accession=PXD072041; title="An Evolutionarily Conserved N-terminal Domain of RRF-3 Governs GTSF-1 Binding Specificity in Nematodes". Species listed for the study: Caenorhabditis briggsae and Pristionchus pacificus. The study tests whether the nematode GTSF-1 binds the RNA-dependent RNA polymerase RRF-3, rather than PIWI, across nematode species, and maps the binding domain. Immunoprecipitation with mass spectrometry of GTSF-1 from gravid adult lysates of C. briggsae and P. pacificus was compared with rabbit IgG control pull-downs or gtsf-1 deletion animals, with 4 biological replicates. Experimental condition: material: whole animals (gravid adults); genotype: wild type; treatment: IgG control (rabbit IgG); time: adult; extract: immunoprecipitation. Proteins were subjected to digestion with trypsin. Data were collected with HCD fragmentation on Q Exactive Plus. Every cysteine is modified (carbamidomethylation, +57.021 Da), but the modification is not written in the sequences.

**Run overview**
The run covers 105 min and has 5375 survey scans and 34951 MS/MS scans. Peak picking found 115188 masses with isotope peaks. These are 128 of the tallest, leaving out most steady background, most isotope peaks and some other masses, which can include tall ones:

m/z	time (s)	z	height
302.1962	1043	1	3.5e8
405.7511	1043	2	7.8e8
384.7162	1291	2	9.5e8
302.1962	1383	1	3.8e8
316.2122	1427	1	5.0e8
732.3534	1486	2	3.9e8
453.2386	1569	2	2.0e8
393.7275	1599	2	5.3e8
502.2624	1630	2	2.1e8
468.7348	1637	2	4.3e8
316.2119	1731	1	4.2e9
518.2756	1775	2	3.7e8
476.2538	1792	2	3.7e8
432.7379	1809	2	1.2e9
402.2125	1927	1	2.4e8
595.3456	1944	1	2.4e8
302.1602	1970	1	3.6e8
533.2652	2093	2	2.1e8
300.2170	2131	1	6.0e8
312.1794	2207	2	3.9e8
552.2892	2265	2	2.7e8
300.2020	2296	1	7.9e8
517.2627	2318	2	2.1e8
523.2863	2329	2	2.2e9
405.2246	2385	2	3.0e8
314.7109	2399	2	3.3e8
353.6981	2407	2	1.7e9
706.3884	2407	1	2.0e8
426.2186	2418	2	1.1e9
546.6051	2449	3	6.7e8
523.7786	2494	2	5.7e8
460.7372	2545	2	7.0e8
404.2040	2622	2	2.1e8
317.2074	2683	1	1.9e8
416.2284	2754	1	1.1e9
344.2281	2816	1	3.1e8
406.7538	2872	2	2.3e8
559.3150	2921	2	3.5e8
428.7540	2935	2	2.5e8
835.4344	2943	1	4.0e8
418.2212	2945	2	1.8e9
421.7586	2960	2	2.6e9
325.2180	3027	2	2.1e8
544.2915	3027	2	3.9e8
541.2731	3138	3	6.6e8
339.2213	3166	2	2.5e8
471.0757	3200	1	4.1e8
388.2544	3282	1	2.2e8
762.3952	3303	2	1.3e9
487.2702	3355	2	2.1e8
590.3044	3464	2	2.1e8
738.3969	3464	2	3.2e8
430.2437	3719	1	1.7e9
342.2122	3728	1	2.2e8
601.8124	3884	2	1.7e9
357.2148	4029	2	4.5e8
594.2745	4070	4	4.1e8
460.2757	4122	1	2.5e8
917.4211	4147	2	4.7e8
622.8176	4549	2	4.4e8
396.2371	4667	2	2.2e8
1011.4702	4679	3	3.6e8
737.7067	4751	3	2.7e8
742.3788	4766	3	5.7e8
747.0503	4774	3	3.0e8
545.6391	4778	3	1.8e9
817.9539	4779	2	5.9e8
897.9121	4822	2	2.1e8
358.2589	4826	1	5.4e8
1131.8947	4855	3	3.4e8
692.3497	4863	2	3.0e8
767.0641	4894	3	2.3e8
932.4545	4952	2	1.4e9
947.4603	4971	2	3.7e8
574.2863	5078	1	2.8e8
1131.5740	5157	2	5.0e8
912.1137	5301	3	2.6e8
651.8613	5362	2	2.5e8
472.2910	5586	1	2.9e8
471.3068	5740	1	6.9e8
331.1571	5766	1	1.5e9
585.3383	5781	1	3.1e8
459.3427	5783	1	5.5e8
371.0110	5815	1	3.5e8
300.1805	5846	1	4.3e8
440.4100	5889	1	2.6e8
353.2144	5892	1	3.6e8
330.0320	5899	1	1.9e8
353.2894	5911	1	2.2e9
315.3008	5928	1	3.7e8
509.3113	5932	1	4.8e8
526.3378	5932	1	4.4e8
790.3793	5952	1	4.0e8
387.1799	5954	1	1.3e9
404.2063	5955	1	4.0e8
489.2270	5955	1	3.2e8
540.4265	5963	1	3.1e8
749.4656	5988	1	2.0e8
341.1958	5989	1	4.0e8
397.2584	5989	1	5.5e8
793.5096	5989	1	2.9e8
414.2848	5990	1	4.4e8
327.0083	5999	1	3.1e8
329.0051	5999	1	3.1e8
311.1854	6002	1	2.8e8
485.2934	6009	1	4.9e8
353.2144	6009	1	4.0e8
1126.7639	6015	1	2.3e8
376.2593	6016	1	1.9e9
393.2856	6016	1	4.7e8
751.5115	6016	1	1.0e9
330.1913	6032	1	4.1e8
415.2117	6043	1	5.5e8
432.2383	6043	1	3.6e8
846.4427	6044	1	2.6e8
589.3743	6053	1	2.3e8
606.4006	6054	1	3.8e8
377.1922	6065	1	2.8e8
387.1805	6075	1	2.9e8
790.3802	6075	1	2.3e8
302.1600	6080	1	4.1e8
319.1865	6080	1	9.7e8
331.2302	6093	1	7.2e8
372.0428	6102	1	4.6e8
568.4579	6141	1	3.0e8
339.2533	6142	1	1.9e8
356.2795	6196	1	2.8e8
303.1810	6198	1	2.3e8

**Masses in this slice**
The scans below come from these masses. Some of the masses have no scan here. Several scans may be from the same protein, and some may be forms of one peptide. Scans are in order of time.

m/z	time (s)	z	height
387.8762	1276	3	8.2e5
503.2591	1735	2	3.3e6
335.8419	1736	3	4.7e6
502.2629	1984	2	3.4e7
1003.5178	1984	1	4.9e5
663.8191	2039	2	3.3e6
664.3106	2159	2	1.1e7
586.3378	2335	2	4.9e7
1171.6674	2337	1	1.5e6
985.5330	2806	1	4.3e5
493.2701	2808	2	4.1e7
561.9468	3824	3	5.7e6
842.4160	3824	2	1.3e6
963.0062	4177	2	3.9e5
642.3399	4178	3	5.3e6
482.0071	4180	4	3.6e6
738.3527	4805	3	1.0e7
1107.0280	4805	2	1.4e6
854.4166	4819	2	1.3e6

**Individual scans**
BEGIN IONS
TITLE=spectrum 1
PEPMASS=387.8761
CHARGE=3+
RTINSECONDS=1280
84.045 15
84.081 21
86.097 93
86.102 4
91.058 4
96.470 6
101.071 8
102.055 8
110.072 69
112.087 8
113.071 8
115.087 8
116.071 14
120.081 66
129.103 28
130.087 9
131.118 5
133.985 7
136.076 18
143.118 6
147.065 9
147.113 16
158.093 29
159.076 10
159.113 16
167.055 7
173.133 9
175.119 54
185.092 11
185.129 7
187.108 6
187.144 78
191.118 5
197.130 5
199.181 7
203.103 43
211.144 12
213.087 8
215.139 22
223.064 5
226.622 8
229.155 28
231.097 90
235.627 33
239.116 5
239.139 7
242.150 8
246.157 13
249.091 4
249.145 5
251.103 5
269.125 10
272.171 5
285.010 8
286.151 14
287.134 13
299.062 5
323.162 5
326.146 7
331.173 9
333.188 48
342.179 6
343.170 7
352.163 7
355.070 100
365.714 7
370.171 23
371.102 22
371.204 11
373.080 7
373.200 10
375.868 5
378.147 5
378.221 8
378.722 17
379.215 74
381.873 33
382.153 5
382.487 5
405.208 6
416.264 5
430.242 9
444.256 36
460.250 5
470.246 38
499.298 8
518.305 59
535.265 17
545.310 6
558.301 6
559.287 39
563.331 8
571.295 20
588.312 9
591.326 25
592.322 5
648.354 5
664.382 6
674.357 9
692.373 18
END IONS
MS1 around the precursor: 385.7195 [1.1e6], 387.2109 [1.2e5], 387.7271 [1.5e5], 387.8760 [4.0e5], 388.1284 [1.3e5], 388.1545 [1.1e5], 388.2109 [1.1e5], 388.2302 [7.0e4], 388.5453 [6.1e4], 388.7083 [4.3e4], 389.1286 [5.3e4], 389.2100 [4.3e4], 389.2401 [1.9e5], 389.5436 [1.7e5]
Peptide: RSSLFTHSAR, 99%
Ion assignments: immonium L/I at 86.097, immonium H at 110.072, immonium R-NH3 at 112.087, immonium F at 120.081, y1-NH3 at 158.093, y1 at 175.119, y4-H2O^2 at 226.622, y4^2 at 235.627, y2 at 246.157, y5^2 at 286.151, internal-THS at 326.146, b3 at 331.173, y3 at 333.188, precursor-H2O^3 at 381.873, a4 at 416.264, b4 at 444.256, y4 at 470.246, a5 at 563.331, y5 at 571.295, b5 at 591.326, a6 at 664.382, b6-H2O at 674.357, b6 at 692.373

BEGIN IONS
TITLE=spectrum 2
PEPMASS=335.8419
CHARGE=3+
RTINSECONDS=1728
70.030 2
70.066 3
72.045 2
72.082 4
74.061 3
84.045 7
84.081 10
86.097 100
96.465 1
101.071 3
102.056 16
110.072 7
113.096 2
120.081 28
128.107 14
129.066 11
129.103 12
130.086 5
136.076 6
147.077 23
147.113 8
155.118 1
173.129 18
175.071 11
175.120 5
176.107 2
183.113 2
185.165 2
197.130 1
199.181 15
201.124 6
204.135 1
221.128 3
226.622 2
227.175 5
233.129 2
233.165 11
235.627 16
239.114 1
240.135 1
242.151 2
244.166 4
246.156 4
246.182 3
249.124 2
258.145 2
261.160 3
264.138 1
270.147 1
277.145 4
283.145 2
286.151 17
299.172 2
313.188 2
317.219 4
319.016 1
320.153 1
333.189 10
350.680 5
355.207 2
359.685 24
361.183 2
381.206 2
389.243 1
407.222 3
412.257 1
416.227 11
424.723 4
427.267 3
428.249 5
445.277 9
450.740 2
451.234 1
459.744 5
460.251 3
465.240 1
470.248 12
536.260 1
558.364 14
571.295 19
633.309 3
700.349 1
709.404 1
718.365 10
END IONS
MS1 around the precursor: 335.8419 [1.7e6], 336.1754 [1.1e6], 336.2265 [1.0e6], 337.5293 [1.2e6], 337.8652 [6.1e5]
Relative to scan 1, this peptide measures about 156.10 Da lighter. Shared peaks include that scan's y1, y2, y3, y4, y4^2, y5 and y5^2. Moved by the same mass: scan 1's b3 to 175.071 (b2 here).
Peptide: SSLFTHSAR, 99%
Ion assignments: immonium T at 74.061, immonium L/I at 86.097, immonium H at 110.072, immonium F at 120.081, a2 at 147.077, internal-SL-CO at 173.129, b2 at 175.071, y1 at 175.120, internal-SL-H2O at 183.113, internal-SL at 201.124, internal-FT-CO at 221.128, y4-H2O^2 at 226.622, internal-LF-CO at 233.165, y4^2 at 235.627, internal-TH at 239.114, y2 at 246.156, internal-FT at 249.124, internal-LF at 261.160, b3-H2O at 270.147, y5-H2O^2 at 277.145, y5^2 at 286.151, y3 at 333.189, y6-H2O^2 at 350.680, y6^2 at 359.685, y7-H2O^2 at 407.222, y7^2 at 416.227, y8-H2O^2 at 450.740, y8-NH3^2 at 451.234, y8^2 at 459.744, y4 at 470.248, y5 at 571.295, y6-H2O at 700.349, y6 at 718.365

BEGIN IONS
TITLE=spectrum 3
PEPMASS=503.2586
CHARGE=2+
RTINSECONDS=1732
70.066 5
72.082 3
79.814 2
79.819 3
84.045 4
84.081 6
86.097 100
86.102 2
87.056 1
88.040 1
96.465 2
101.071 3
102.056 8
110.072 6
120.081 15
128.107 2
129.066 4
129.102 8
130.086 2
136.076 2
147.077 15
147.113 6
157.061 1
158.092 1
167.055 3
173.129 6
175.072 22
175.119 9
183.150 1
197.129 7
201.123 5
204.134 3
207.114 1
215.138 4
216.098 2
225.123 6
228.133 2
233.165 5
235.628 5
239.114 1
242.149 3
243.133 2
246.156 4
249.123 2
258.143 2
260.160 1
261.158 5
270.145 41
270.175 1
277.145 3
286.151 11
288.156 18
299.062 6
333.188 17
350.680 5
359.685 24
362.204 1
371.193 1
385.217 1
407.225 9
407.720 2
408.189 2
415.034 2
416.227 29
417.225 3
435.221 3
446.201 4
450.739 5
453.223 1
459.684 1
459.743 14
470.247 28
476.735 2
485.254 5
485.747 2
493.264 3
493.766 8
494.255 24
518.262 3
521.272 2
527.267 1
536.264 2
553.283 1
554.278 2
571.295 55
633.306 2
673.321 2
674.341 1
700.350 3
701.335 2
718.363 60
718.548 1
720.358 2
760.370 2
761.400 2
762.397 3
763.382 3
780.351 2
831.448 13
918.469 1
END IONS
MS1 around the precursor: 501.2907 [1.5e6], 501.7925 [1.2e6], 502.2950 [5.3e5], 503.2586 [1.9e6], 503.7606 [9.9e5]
Same neutral mass as scan 2, at another charge and at about the same time. The peaks in common include scan 2's y4, y4^2, y5, y5^2, y6, y6^2, y7^2 and y8^2.
Peptide: SSLFTHSAR, 99%
Ion assignments: immonium L/I at 86.097, immonium H at 110.072, immonium F at 120.081, a2 at 147.077, b2-H2O at 157.061, y1-NH3 at 158.092, internal-SL-CO at 173.129, b2 at 175.072, y1 at 175.119, internal-SL at 201.123, internal-LF-CO at 233.165, y4^2 at 235.628, internal-TH at 239.114, y2 at 246.156, internal-FT at 249.123, a3 at 260.160, internal-LF at 261.158, b3-H2O at 270.145, y5-H2O^2 at 277.145, y5^2 at 286.151, b3 at 288.156, y3 at 333.188, y6-H2O^2 at 350.680, y6^2 at 359.685, y7-H2O^2 at 407.225, y7^2 at 416.227, b4 at 435.221, y8-H2O^2 at 450.739, y4-NH3 at 453.223, y8^2 at 459.743, y4 at 470.247, precursor-H2O^2 at 494.255, b5-H2O at 518.262, y5-H2O at 553.283, y5 at 571.295, y6-H2O at 700.350, y6-NH3 at 701.335, y6 at 718.363, b7 at 760.370, y7 at 831.448

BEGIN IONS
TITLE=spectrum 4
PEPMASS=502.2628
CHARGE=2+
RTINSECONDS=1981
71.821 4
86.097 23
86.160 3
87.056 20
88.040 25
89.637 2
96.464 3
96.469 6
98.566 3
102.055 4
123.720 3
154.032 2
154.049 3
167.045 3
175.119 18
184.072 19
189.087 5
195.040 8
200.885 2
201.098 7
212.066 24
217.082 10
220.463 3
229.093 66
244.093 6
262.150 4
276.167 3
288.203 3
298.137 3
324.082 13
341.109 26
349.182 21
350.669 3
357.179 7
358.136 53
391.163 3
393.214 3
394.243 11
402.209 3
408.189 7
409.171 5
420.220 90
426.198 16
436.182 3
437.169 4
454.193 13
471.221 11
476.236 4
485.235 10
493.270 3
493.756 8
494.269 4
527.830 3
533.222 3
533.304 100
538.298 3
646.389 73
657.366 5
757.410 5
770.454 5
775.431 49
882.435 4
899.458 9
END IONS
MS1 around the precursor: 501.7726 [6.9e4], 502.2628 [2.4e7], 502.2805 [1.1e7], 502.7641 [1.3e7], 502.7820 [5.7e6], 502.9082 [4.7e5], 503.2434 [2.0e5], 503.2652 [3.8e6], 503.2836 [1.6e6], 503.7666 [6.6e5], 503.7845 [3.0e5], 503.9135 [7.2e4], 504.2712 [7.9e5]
Peptide: NNELIASSR, 99%
Ion assignments: immonium L/I at 86.097, a1 at 87.056, immonium E at 102.055, y1 at 175.119, a2 at 201.098, b2-NH3 at 212.066, b2 at 229.093, internal-NE at 244.093, y2 at 262.150, b3-NH3 at 341.109, y3 at 349.182, internal-NEL at 357.179, b3 at 358.136, y4-H2O at 402.209, y4 at 420.220, b4-NH3 at 454.193, b4 at 471.221, y5 at 533.304, y6 at 646.389, y7 at 775.431

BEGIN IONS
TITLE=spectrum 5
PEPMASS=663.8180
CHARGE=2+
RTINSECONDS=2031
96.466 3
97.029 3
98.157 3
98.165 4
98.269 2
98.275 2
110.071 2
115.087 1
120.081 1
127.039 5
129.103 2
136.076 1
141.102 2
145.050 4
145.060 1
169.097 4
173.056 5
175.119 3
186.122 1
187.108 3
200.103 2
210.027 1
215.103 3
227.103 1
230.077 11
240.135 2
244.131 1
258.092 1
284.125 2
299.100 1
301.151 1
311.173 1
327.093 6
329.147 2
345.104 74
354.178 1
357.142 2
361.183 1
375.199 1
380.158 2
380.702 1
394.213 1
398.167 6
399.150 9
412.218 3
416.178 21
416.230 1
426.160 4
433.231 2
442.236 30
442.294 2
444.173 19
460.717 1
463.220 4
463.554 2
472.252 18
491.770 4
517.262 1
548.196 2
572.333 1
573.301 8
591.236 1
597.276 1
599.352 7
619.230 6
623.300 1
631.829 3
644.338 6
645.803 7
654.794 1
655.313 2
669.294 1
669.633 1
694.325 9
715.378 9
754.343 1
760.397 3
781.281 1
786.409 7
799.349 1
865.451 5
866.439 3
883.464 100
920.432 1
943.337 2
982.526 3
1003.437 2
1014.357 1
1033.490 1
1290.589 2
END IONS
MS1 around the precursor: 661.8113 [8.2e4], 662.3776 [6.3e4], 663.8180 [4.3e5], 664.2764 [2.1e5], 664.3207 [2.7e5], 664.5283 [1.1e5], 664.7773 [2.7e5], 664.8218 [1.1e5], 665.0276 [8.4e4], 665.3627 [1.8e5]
Peptide: DGGDVPAAATPNGGK, 99%
Ion assignments: y1-H2O at 129.103, internal-PA-CO at 141.102, a2 at 145.060, internal-PA at 169.097, b2 at 173.056, y2-H2O at 186.122, y2-NH3 at 187.108, internal-DV at 215.103, b3 at 230.077, internal-PAA at 240.135, y3-NH3 at 244.131, internal-PAAA at 311.173, b4-H2O at 327.093, internal-GGDV at 329.147, b4 at 345.104, y4 at 375.199, internal-PAAAT at 412.218, a5 at 416.178, b5-H2O at 426.160, y10-H2O^2 at 433.231, y10^2 at 442.236, b5 at 444.173, y5 at 472.252, y11^2 at 491.770, y6 at 573.301, y7 at 644.338, y8 at 715.378, b9 at 754.343, y9 at 786.409, y10-H2O at 865.451, y10-NH3 at 866.439, y10 at 883.464, y11 at 982.526

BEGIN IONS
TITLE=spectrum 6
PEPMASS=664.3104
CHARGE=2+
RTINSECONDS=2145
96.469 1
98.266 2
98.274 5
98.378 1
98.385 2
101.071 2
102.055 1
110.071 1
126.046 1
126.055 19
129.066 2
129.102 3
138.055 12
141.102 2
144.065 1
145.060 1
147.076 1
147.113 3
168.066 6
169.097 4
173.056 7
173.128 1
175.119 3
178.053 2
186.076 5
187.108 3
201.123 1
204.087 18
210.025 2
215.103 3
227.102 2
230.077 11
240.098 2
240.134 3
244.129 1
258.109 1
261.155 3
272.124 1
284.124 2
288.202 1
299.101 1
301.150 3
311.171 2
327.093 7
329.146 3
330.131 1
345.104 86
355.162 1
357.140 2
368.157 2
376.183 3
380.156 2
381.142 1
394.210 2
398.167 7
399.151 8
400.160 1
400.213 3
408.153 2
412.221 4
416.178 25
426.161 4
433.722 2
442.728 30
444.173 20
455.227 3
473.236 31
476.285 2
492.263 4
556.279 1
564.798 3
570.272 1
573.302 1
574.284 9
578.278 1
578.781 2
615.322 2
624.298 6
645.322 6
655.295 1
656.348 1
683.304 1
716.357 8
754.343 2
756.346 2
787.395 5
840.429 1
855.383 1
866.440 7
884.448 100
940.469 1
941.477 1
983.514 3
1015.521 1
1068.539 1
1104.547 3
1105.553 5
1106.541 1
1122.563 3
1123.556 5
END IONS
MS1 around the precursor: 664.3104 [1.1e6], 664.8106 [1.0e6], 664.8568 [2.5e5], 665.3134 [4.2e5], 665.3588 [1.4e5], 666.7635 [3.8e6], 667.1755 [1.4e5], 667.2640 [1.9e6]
Compared with scan 5, the neutral mass is about 0.98 Da heavier. The peaks in common include that scan's b2, b3, b4, b5 and b9. Moved by the same mass: that scan's y4 to 376.183, y5 to 473.236, y6 to 574.284, y7 to 645.322, y8 to 716.357.
Peptide: DGGDVPAAATPN(+0.98)GGK, 98%
Ion assignments: y1-H2O at 129.102, internal-PA-CO at 141.102, a2 at 145.060, y1 at 147.113, internal-PA at 169.097, b2 at 173.056, y2-NH3 at 187.108, internal-DV at 215.103, b3 at 230.077, internal-PAA at 240.134, y3-NH3 at 244.129, y3 at 261.155, internal-GDV at 272.124, internal-PAAA at 311.171, b4-H2O at 327.093, internal-GGDV at 329.146, b4 at 345.104, y4 at 376.183, internal-PAAAT at 412.221, a5 at 416.178, b5-H2O at 426.161, y10-H2O^2 at 433.722, y10^2 at 442.728, b5 at 444.173, y5 at 473.236, y11^2 at 492.263, y6-H2O at 556.279, y6 at 574.284, y7 at 645.322, b8 at 683.304, y8 at 716.357, b9 at 754.343, y9 at 787.395, b10 at 855.383, y10-H2O at 866.440, y10 at 884.448, y11 at 983.514

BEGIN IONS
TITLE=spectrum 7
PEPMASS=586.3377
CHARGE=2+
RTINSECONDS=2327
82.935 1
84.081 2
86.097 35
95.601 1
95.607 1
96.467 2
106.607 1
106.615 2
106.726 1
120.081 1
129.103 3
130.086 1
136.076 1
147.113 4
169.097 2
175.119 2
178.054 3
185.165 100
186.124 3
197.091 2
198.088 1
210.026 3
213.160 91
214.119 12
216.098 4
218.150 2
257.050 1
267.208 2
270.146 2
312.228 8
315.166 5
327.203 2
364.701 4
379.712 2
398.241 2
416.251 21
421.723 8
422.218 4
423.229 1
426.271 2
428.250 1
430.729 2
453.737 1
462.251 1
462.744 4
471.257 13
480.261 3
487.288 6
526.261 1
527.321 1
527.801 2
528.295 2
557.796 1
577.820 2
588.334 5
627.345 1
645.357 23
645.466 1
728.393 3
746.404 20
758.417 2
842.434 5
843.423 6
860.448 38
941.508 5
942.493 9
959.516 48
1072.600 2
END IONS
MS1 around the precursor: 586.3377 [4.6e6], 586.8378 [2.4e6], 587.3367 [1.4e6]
Peptide: VIVNTGTAPTAK, 99%
Ion assignments: immonium K-NH3 at 84.081, immonium L/I at 86.097, y1-H2O at 129.103, y1-NH3 at 130.086, y1 at 147.113, internal-AP at 169.097, a2 at 185.165, internal-VN-CO at 186.124, internal-NT-H2O at 198.088, b2 at 213.160, internal-VN at 214.119, internal-NT at 216.098, y2 at 218.150, internal-TAP at 270.146, b3 at 312.228, internal-VNT at 315.166, internal-IVN at 327.203, y8-H2O^2 at 364.701, y4-H2O at 398.241, y4 at 416.251, y9-H2O^2 at 421.723, y9-NH3^2 at 422.218, b4 at 426.271, internal-IVNT at 428.250, y9^2 at 430.729, y10-H2O^2 at 471.257, y10^2 at 480.261, y5 at 487.288, b5 at 527.321, y11-H2O^2 at 527.801, y11-NH3^2 at 528.295, precursor-NH3^2 at 577.820, y6 at 588.334, y7-H2O at 627.345, y7 at 645.357, y8-H2O at 728.393, y8 at 746.404, y9-H2O at 842.434, y9-NH3 at 843.423, y9 at 860.448, y10-H2O at 941.508, y10-NH3 at 942.493, y10 at 959.516, y11 at 1072.600

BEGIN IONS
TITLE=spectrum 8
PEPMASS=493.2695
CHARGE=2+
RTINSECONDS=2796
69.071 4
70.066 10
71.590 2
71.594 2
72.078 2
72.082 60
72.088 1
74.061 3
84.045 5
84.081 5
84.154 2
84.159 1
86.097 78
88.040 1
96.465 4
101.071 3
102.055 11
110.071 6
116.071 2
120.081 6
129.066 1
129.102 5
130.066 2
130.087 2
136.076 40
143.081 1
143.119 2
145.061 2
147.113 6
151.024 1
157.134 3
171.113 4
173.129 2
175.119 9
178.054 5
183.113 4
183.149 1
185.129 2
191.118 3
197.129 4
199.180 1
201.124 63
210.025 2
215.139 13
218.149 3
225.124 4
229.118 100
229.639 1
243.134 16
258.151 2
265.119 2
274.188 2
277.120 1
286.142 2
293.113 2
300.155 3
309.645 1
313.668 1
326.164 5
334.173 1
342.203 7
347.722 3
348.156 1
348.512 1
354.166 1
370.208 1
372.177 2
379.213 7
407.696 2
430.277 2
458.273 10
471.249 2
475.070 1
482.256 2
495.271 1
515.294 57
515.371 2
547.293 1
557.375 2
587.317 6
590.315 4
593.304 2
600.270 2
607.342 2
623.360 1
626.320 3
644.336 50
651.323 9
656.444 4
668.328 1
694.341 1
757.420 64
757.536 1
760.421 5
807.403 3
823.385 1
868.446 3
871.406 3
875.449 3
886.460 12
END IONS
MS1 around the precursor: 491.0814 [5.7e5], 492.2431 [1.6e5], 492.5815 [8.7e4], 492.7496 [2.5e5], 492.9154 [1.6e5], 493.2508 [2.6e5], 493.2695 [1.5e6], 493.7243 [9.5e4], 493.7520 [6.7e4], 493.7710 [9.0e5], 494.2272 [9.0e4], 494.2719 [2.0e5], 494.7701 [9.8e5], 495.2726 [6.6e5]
Peptide: VEIEGPSVR, 99%
Ion assignments: immonium P at 70.066, immonium V at 72.082, immonium E-H2O at 84.045, immonium L/I at 86.097, immonium E at 102.055, y1 at 175.119, a2 at 201.124, internal-EI-CO at 215.139, internal-EI-H2O at 225.124, b2 at 229.118, y4^2 at 229.639, internal-EI at 243.134, y5^2 at 258.151, y2 at 274.188, internal-IEG at 300.155, y6-H2O^2 at 313.668, b3 at 342.203, internal-EIE-H2O at 354.166, y7-H2O^2 at 370.208, internal-EIE at 372.177, y7^2 at 379.213, y4 at 458.273, b4 at 471.249, y5 at 515.294, y6-H2O at 626.320, y6 at 644.336, b7-H2O at 694.341, y7 at 757.420, y8-H2O at 868.446, y8 at 886.460

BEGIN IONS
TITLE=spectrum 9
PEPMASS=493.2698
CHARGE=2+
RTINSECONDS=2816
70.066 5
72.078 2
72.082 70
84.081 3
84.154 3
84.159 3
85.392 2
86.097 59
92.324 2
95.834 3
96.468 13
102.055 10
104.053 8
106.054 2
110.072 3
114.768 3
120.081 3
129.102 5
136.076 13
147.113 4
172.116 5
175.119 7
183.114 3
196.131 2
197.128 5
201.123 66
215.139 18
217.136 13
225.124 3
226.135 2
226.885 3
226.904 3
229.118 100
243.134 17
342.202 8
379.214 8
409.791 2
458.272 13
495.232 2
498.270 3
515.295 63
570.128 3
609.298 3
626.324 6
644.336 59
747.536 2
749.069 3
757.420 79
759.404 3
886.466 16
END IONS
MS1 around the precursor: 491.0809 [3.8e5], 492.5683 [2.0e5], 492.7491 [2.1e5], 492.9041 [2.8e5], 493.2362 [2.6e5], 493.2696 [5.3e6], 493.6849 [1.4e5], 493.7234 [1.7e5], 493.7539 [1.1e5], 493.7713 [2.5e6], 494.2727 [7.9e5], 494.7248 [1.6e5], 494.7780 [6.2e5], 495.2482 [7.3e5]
The same precursor as scan 8 and at about the same time. Recurring here: that scan's b3, y1, y4, y5, y6, y7, y7^2 and y8.
Peptide: VEIEGPSVR, 99%
Ion assignments: immonium P at 70.066, immonium V at 72.082, immonium L/I at 86.097, immonium E at 102.055, y1 at 175.119, a2 at 201.123, internal-EI-CO at 215.139, internal-EI-H2O at 225.124, b2 at 229.118, internal-EI at 243.134, b3 at 342.202, y7^2 at 379.214, y4 at 458.272, y5-NH3 at 498.270, y5 at 515.295, y6-H2O at 626.324, y6 at 644.336, y7 at 757.420, y8 at 886.466

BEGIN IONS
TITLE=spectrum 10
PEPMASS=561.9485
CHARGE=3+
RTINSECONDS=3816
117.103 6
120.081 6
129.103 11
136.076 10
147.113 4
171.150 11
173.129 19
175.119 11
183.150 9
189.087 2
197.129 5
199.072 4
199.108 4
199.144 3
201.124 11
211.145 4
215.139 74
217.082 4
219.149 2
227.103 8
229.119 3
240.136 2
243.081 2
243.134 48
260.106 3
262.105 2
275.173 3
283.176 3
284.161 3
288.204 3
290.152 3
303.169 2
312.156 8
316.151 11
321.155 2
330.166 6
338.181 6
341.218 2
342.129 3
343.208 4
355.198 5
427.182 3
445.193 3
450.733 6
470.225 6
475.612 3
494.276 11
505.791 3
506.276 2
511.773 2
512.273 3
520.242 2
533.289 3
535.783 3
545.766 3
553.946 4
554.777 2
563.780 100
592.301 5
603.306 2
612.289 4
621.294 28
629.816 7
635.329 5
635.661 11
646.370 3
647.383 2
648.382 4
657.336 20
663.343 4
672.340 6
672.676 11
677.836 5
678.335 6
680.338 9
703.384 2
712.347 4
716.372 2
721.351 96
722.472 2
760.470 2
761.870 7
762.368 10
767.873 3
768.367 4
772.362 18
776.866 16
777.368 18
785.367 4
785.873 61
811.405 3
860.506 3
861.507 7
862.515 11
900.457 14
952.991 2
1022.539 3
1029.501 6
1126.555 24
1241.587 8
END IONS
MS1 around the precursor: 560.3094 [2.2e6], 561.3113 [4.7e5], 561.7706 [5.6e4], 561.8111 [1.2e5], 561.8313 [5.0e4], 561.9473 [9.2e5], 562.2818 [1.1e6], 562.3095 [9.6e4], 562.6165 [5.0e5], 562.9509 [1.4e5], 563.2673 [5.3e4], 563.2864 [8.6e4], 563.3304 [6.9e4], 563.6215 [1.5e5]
Peptide: IESIDPEKDYGVYR, 99%
Ion assignments: immonium Y at 136.076, internal-SI-CO at 173.129, y1 at 175.119, internal-ES-CO at 189.087, internal-ES-H2O at 199.072, internal-PE-CO at 199.108, internal-SI at 201.124, a2 at 215.139, internal-ES at 217.082, internal-PE at 227.103, internal-ID at 229.119, b2 at 243.134, b3-H2O at 312.156, internal-SID at 316.151, y2-NH3 at 321.155, b3 at 330.166, y2 at 338.181, internal-DPE at 342.129, internal-PEK at 355.198, internal-ESID at 445.193, y7^2 at 450.733, internal-DPEK at 470.225, y4 at 494.276, y9-H2O^2 at 554.777, y9^2 at 563.780, y10-H2O^2 at 612.289, y10^2 at 621.294, y5 at 657.336, y11^2 at 677.836, y11^2 iso1 at 678.335, y12-H2O^2 at 712.347, y12^2 at 721.351, y6 at 772.362, y13-H2O^2 at 776.866, y13-NH3^2 at 777.368, y13^2 at 785.873, y7 at 900.457, y8 at 1029.501, y9 at 1126.555, y10 at 1241.587

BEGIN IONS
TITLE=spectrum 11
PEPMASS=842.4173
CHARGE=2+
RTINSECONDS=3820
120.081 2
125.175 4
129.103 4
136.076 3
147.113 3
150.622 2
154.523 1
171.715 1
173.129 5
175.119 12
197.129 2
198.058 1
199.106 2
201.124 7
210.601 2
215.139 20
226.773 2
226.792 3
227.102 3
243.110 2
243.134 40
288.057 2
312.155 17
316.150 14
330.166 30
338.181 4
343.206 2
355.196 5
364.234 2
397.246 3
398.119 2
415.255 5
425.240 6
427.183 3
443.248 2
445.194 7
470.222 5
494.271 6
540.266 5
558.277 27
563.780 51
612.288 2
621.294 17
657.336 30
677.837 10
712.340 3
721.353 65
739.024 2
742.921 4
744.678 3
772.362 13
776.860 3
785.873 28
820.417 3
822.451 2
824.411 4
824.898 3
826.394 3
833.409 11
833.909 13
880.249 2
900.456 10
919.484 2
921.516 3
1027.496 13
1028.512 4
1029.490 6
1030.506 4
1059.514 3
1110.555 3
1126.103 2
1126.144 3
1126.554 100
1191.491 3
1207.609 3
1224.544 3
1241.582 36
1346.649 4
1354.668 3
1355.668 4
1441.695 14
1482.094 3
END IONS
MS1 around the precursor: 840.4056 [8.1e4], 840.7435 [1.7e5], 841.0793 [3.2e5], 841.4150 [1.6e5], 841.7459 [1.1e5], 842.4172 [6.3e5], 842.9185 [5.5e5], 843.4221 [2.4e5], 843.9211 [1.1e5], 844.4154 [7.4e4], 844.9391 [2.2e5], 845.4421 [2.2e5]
The same neutral mass as scan 10, in a different charge state and at about the same time. Shared peaks include that scan's y7, y9, y9^2, y10, y10^2, y11^2, y12^2 and y13^2.
Peptide: IESIDPEKDYGVYR, 99%
Ion assignments: immonium Y at 136.076, internal-SI-CO at 173.129, y1 at 175.119, internal-PE-CO at 199.106, internal-SI at 201.124, a2 at 215.139, internal-PE at 227.102, b2 at 243.134, b3-H2O at 312.155, internal-SID at 316.150, b3 at 330.166, y2 at 338.181, internal-PEK at 355.196, a4 at 415.255, b4-H2O at 425.240, b4 at 443.248, internal-ESID at 445.194, internal-DPEK at 470.222, y4 at 494.271, b5-H2O at 540.266, b5 at 558.277, y9^2 at 563.780, y10-H2O^2 at 612.288, y10^2 at 621.294, y5 at 657.336, y11^2 at 677.837, y12-H2O^2 at 712.340, y12^2 at 721.353, y6 at 772.362, y13^2 at 785.873, precursor-H2O^2 at 833.409, precursor-NH3^2 at 833.909, y7 at 900.456, b9 at 1027.496, y9 at 1126.554, y10-NH3 at 1224.544, y10 at 1241.582, b12 at 1346.649, y11 at 1354.668, y11 iso1 at 1355.668, y12 at 1441.695

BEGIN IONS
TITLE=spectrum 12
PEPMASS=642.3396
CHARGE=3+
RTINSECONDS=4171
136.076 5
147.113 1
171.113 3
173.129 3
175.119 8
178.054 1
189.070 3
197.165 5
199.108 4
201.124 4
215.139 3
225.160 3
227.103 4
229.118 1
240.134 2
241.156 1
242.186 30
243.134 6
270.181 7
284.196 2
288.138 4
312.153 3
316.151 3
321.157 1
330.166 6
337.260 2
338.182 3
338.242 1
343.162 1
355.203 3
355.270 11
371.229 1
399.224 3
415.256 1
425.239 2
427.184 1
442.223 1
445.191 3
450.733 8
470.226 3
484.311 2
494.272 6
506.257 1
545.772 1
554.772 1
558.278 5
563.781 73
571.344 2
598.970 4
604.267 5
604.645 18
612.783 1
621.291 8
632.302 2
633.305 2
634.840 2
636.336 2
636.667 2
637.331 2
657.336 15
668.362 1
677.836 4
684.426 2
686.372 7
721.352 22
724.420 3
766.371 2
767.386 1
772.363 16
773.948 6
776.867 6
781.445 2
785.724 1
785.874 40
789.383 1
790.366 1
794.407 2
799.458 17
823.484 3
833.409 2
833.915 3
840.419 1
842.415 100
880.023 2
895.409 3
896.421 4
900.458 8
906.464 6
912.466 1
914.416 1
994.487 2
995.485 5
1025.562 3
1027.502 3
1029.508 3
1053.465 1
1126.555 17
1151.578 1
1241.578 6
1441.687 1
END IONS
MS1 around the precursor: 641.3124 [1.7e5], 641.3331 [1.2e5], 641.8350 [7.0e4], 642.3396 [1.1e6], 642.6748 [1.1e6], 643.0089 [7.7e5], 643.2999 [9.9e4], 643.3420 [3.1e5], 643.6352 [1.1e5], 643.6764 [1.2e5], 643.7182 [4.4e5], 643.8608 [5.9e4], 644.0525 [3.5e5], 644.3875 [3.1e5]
Against scan 10, this peptide measures about 241.17 Da heavier. The peaks in common include that scan's y8, y9, y9^2, y10, y10^2, y11^2, y12^2 and y13^2. Moved by the same mass: that scan's b2 to 484.311 (b4 here), b3 to 571.344 (b5 here).
Peptide: LKIESIDPEKDYGVYR, 99%
Ion assignments: immonium Y at 136.076, internal-SI-CO at 173.129, y1 at 175.119, internal-PE-CO at 199.108, internal-SI at 201.124, internal-IE-CO at 215.139, b2-NH3 at 225.160, internal-PE at 227.103, internal-ID at 229.118, b2 at 242.186, internal-IE at 243.134, internal-IES-H2O at 312.153, internal-SID at 316.151, y2-NH3 at 321.157, internal-IES at 330.166, b3-H2O at 337.260, y2 at 338.182, b3-NH3 at 338.242, b3 at 355.270, internal-KIE at 371.229, y7-NH3^2 at 442.223, internal-ESID at 445.191, y7^2 at 450.733, internal-DPEK at 470.226, b4 at 484.311, y4 at 494.272, y9-H2O^2 at 554.772, y9^2 at 563.781, b5 at 571.344, y15^3 at 604.645, y10-NH3^2 at 612.783, y10^2 at 621.291, b11^2 at 634.840, precursor-H2O^3 at 636.336, precursor-NH3^3 at 636.667, y5 at 657.336, y11^2 at 677.836, b6 at 684.426, y12^2 at 721.352, y6 at 772.363, y13-H2O^2 at 776.867, b7-H2O at 781.445, y13^2 at 785.874, b7 at 799.458, y14-H2O^2 at 833.409, y14-H2O^2 iso1 at 833.915, y14^2 at 842.415, y7 at 900.458, y15^2 at 906.464, y8 at 1029.508, y9 at 1126.555, y10 at 1241.578, y12 at 1441.687

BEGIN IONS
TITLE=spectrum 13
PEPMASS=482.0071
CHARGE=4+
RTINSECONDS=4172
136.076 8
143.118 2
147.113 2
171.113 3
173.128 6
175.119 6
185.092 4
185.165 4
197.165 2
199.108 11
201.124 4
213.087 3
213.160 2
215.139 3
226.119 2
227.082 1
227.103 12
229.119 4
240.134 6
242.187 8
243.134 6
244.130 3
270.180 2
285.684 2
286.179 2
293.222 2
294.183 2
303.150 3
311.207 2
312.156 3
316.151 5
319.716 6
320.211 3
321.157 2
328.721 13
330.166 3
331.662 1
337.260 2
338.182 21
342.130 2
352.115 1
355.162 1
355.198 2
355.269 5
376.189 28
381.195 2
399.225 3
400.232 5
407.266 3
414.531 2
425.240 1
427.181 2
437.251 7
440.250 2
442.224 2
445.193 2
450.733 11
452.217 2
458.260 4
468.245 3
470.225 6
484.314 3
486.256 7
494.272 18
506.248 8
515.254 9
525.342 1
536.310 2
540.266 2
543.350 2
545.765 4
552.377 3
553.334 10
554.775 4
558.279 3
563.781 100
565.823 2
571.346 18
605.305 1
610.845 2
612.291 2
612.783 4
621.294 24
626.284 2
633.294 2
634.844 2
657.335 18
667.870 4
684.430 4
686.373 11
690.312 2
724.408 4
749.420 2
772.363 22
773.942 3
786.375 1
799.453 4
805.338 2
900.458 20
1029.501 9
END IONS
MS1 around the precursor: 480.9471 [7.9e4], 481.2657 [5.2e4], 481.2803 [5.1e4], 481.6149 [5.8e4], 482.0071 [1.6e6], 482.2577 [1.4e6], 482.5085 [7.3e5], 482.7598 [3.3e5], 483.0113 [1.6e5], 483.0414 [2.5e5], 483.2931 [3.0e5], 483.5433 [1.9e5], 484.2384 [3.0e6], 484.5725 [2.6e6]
Same neutral mass as scan 12, at another charge and at about the same time. The peaks in common include scan 12's y4, y5, y6, y7, y7^2, y8, y9^2 and y10^2.
Peptide: LKIESIDPEKDYGVYR, 99%
Ion assignments: immonium Y at 136.076, internal-SI-CO at 173.128, y1 at 175.119, internal-DP-CO at 185.092, internal-PE-CO at 199.108, internal-SI at 201.124, internal-DP at 213.087, internal-IE-CO at 215.139, internal-PE at 227.103, internal-ID at 229.119, b2 at 242.187, internal-IE at 243.134, internal-KD at 244.130, b5^2 at 286.179, internal-IES-H2O at 312.156, internal-SID at 316.151, y2-NH3 at 321.157, internal-IES at 330.166, b3-H2O at 337.260, y2 at 338.182, internal-DPE at 342.130, internal-PEK at 355.198, b3 at 355.269, y9^3 at 376.189, b7^2 at 400.232, y10^3 at 414.531, y3 at 437.251, b8-NH3^2 at 440.250, y7-NH3^2 at 442.224, internal-ESID at 445.193, y7^2 at 450.733, internal-KIES at 458.260, internal-DPEK at 470.225, b4 at 484.314, y4 at 494.272, y8-H2O^2 at 506.248, y8^2 at 515.254, a5 at 543.350, b5-H2O at 553.334, y9-H2O^2 at 554.775, y9^2 at 563.781, b5 at 571.346, y10-H2O^2 at 612.291, y10-NH3^2 at 612.783, y10^2 at 621.294, b11^2 at 634.844, y5 at 657.335, b6 at 684.430, internal-PEKDYG at 690.312, y6 at 772.363, b7 at 799.453, y7 at 900.458, y8 at 1029.501

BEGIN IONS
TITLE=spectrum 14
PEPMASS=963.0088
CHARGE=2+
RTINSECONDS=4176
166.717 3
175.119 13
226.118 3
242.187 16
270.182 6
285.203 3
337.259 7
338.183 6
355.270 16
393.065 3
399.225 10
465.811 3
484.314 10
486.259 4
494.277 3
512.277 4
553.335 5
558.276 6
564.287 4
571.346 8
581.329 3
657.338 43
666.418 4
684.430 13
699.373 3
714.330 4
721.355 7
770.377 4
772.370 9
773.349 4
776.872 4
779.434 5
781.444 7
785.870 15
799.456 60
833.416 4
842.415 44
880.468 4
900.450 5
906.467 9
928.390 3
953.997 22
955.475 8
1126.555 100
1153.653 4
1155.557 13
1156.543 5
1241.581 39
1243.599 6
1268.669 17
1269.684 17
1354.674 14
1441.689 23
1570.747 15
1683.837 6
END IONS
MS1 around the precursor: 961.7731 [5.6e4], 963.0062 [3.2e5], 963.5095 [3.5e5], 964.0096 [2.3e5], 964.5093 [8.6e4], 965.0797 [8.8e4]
The same neutral mass as scan 13, at another charge and at about the same time. Recurring here: scan 13's b6, b7, y1, y2, y4, y5, y6 and y7.
Peptide: LKIESIDPEKDYGVYR, 99%
Ion assignments: y1 at 175.119, b2 at 242.187, b3-H2O at 337.259, y2 at 338.183, b3 at 355.270, b4 at 484.314, y4 at 494.277, b5-H2O at 553.335, b5 at 571.346, y5 at 657.338, b6-H2O at 666.418, b6 at 684.430, y12^2 at 721.355, y6 at 772.370, y13-H2O^2 at 776.872, b7-H2O at 781.444, y13^2 at 785.870, b7 at 799.456, y14-H2O^2 at 833.416, y14^2 at 842.415, y7 at 900.450, y15^2 at 906.467, precursor-H2O^2 at 953.997, y9 at 1126.555, b10 at 1153.653, y10 at 1241.581, b11 at 1268.669, b11 iso1 at 1269.684, y11 at 1354.674, y12 at 1441.689, y13 at 1570.747, y14 at 1683.837

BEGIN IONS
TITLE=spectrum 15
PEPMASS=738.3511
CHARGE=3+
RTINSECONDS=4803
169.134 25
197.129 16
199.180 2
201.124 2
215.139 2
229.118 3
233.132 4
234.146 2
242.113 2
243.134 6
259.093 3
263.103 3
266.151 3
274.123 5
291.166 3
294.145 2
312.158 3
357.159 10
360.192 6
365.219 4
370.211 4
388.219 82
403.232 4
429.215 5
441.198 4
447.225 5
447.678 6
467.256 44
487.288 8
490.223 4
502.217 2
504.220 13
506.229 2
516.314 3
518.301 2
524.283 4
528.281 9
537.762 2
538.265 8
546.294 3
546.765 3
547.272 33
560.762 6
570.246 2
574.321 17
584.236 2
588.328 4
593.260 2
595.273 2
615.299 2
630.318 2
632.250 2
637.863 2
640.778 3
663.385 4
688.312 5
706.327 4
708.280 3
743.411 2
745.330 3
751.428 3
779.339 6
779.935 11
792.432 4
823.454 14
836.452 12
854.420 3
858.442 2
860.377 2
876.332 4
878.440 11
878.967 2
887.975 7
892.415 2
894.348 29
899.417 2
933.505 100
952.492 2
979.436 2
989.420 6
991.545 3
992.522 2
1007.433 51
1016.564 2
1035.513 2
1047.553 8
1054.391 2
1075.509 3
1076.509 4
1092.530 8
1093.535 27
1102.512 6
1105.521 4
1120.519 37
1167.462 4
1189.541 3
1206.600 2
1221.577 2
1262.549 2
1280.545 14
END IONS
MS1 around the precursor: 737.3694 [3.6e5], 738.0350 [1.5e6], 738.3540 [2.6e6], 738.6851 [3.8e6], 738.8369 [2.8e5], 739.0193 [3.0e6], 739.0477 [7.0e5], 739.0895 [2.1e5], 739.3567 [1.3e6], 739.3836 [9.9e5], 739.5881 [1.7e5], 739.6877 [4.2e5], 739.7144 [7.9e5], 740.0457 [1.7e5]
Peptide: FDDKSDADLLCPVYSVPGSK, 99%
Ion assignments: internal-PV-CO at 169.134, internal-PV at 197.129, internal-DL-CO at 201.124, internal-DL at 229.118, y2 at 234.146, internal-PGS at 242.113, b2 at 263.103, internal-LC at 274.123, y3 at 291.166, internal-CPV at 357.159, y7-H2O^2 at 360.192, y4-H2O at 370.211, y4 at 388.219, internal-PVYS at 447.225, b8^2 at 447.678, y9^2 at 467.256, y5 at 487.288, b9^2 at 504.220, b4 at 506.229, y10-H2O^2 at 538.265, internal-PVYSV at 546.294, y10^2 at 547.272, b10^2 at 560.762, y6 at 574.321, b5 at 593.260, b11^2 at 640.778, b6 at 708.280, y8 at 836.452, y16^2 at 854.420, b8-H2O at 876.332, b8 at 894.348, y9 at 933.505, a9 at 979.436, b9-H2O at 989.420, b9 at 1007.433, y10-NH3 at 1076.509, y10 at 1093.535, b10-H2O at 1102.512, b10 at 1120.519, b11-H2O at 1262.549, b11 at 1280.545

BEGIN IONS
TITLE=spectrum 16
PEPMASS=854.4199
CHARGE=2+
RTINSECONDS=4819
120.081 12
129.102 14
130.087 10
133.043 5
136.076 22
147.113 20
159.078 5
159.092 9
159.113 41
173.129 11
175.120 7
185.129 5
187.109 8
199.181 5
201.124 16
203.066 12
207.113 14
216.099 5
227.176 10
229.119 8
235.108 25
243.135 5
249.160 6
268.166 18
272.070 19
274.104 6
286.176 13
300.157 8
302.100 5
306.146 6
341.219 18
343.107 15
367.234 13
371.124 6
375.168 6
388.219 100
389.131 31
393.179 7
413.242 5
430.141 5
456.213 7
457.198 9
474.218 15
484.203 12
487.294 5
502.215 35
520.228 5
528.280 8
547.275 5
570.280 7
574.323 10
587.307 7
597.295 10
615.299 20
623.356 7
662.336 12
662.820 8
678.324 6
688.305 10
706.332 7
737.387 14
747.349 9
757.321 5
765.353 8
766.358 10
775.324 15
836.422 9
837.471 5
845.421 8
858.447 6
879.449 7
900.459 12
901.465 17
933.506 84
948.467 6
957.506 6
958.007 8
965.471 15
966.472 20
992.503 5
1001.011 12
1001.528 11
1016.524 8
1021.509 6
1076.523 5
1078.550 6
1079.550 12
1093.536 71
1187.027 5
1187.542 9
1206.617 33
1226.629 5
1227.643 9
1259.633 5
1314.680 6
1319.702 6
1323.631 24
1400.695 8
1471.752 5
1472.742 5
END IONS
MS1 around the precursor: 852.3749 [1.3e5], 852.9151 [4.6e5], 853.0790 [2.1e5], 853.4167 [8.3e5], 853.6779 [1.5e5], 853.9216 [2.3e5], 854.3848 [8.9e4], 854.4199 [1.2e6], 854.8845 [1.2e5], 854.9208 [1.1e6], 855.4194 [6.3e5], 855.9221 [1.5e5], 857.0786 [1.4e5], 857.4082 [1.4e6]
Compared with scan 15, the neutral mass is about 505.21 Da lighter. Shared peaks include that scan's y4, y6, y9, y10 and y10^2. Shifted by that mass: scan 15's b8 to 389.131 (b4 here), b9 to 502.215 (b5 here), b10 to 615.299 (b6 here), b11 to 775.324 (b7 here).
Peptide: SDADLLCPVYSVPGSK, 99%
Ion assignments: y1-H2O at 129.102, y1-NH3 at 130.087, immonium C(cam) at 133.043, immonium Y at 136.076, y1 at 147.113, internal-SV-CO at 159.113, internal-SV at 187.109, internal-LL-CO at 199.181, internal-DL-CO at 201.124, b2 at 203.066, internal-LL at 227.176, internal-DL at 229.119, b3 at 274.104, internal-ADL at 300.157, internal-DAD at 302.100, b4-H2O at 371.124, y4 at 388.219, b4 at 389.131, internal-ADLL at 413.242, a5 at 474.218, b5-H2O at 484.203, b5 at 502.215, y10^2 at 547.275, y6 at 574.323, a6 at 587.307, b6-H2O at 597.295, b6 at 615.299, y7 at 737.387, b7-H2O at 757.321, b7 at 775.324, precursor-H2O^2 at 845.421, y9 at 933.506, y10 at 1093.536, y11 at 1206.617, y12 at 1319.702

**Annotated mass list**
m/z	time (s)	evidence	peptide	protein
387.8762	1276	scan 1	RSSLFTHSAR	Basement membrane-specific heparan sulfate proteoglycan core protein (A0A8R1YA67)
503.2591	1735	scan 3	SSLFTHSAR	Basement membrane-specific heparan sulfate proteoglycan core protein (A0A8R1YA67)
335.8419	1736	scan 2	SSLFTHSAR	Basement membrane-specific heparan sulfate proteoglycan core protein (A0A8R1YA67)
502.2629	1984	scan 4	NNELIASSR	Basement membrane-specific heparan sulfate proteoglycan core protein (A0A8R1YA67)
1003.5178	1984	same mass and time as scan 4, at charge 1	NNELIASSR	Basement membrane-specific heparan sulfate proteoglycan core protein (A0A8R1YA67)
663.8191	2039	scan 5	DGGDVPAAATPNGGK	Basement membrane-specific heparan sulfate proteoglycan core protein (A0A8R1YA67)
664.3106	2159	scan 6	DGGDVPAAATPN(+0.98)GGK	Basement membrane-specific heparan sulfate proteoglycan core protein (A0A8R1YA67)
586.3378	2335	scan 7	VIVNTGTAPTAK	Basement membrane-specific heparan sulfate proteoglycan core protein (A0A8R1YA67)
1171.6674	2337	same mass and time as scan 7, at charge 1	VIVNTGTAPTAK	Basement membrane-specific heparan sulfate proteoglycan core protein (A0A8R1YA67)
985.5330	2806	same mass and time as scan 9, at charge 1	VEIEGPSVR	Basement membrane-specific heparan sulfate proteoglycan core protein (A0A8R1YA67)
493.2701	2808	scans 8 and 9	VEIEGPSVR	Basement membrane-specific heparan sulfate proteoglycan core protein (A0A8R1YA67)
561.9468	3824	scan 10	IESIDPEKDYGVYR	Basement membrane-specific heparan sulfate proteoglycan core protein (A0A8R1YA67)
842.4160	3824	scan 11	IESIDPEKDYGVYR	Basement membrane-specific heparan sulfate proteoglycan core protein (A0A8R1YA67)
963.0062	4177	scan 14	LKIESIDPEKDYGVYR	Basement membrane-specific heparan sulfate proteoglycan core protein (A0A8R1YA67)
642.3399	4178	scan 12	LKIESIDPEKDYGVYR	Basement membrane-specific heparan sulfate proteoglycan core protein (A0A8R1YA67)
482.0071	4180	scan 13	LKIESIDPEKDYGVYR	Basement membrane-specific heparan sulfate proteoglycan core protein (A0A8R1YA67)
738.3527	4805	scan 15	FDDKSDADLLCPVYSVPGSK	Basement membrane-specific heparan sulfate proteoglycan core protein (A0A8R1YA67)
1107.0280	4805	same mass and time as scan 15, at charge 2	FDDKSDADLLCPVYSVPGSK	Basement membrane-specific heparan sulfate proteoglycan core protein (A0A8R1YA67)
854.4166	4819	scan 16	SDADLLCPVYSVPGSK	Basement membrane-specific heparan sulfate proteoglycan core protein (A0A8R1YA67)

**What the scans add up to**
- Scans 1, 2, 3, 4, 5, 6, 7, 8, 9, 10, 11, 12, 13, 14, 15 and 16: 10 peptides of Basement membrane-specific heparan sulfate proteoglycan core protein (WBGene00099475, A0A8R1YA67, Pristionchus pacificus). These scans cover residues 2876-2896, 2901-2909, 2933-2942, 3011-3026, 3058-3077 and 3083-3097 of its 4748 residues.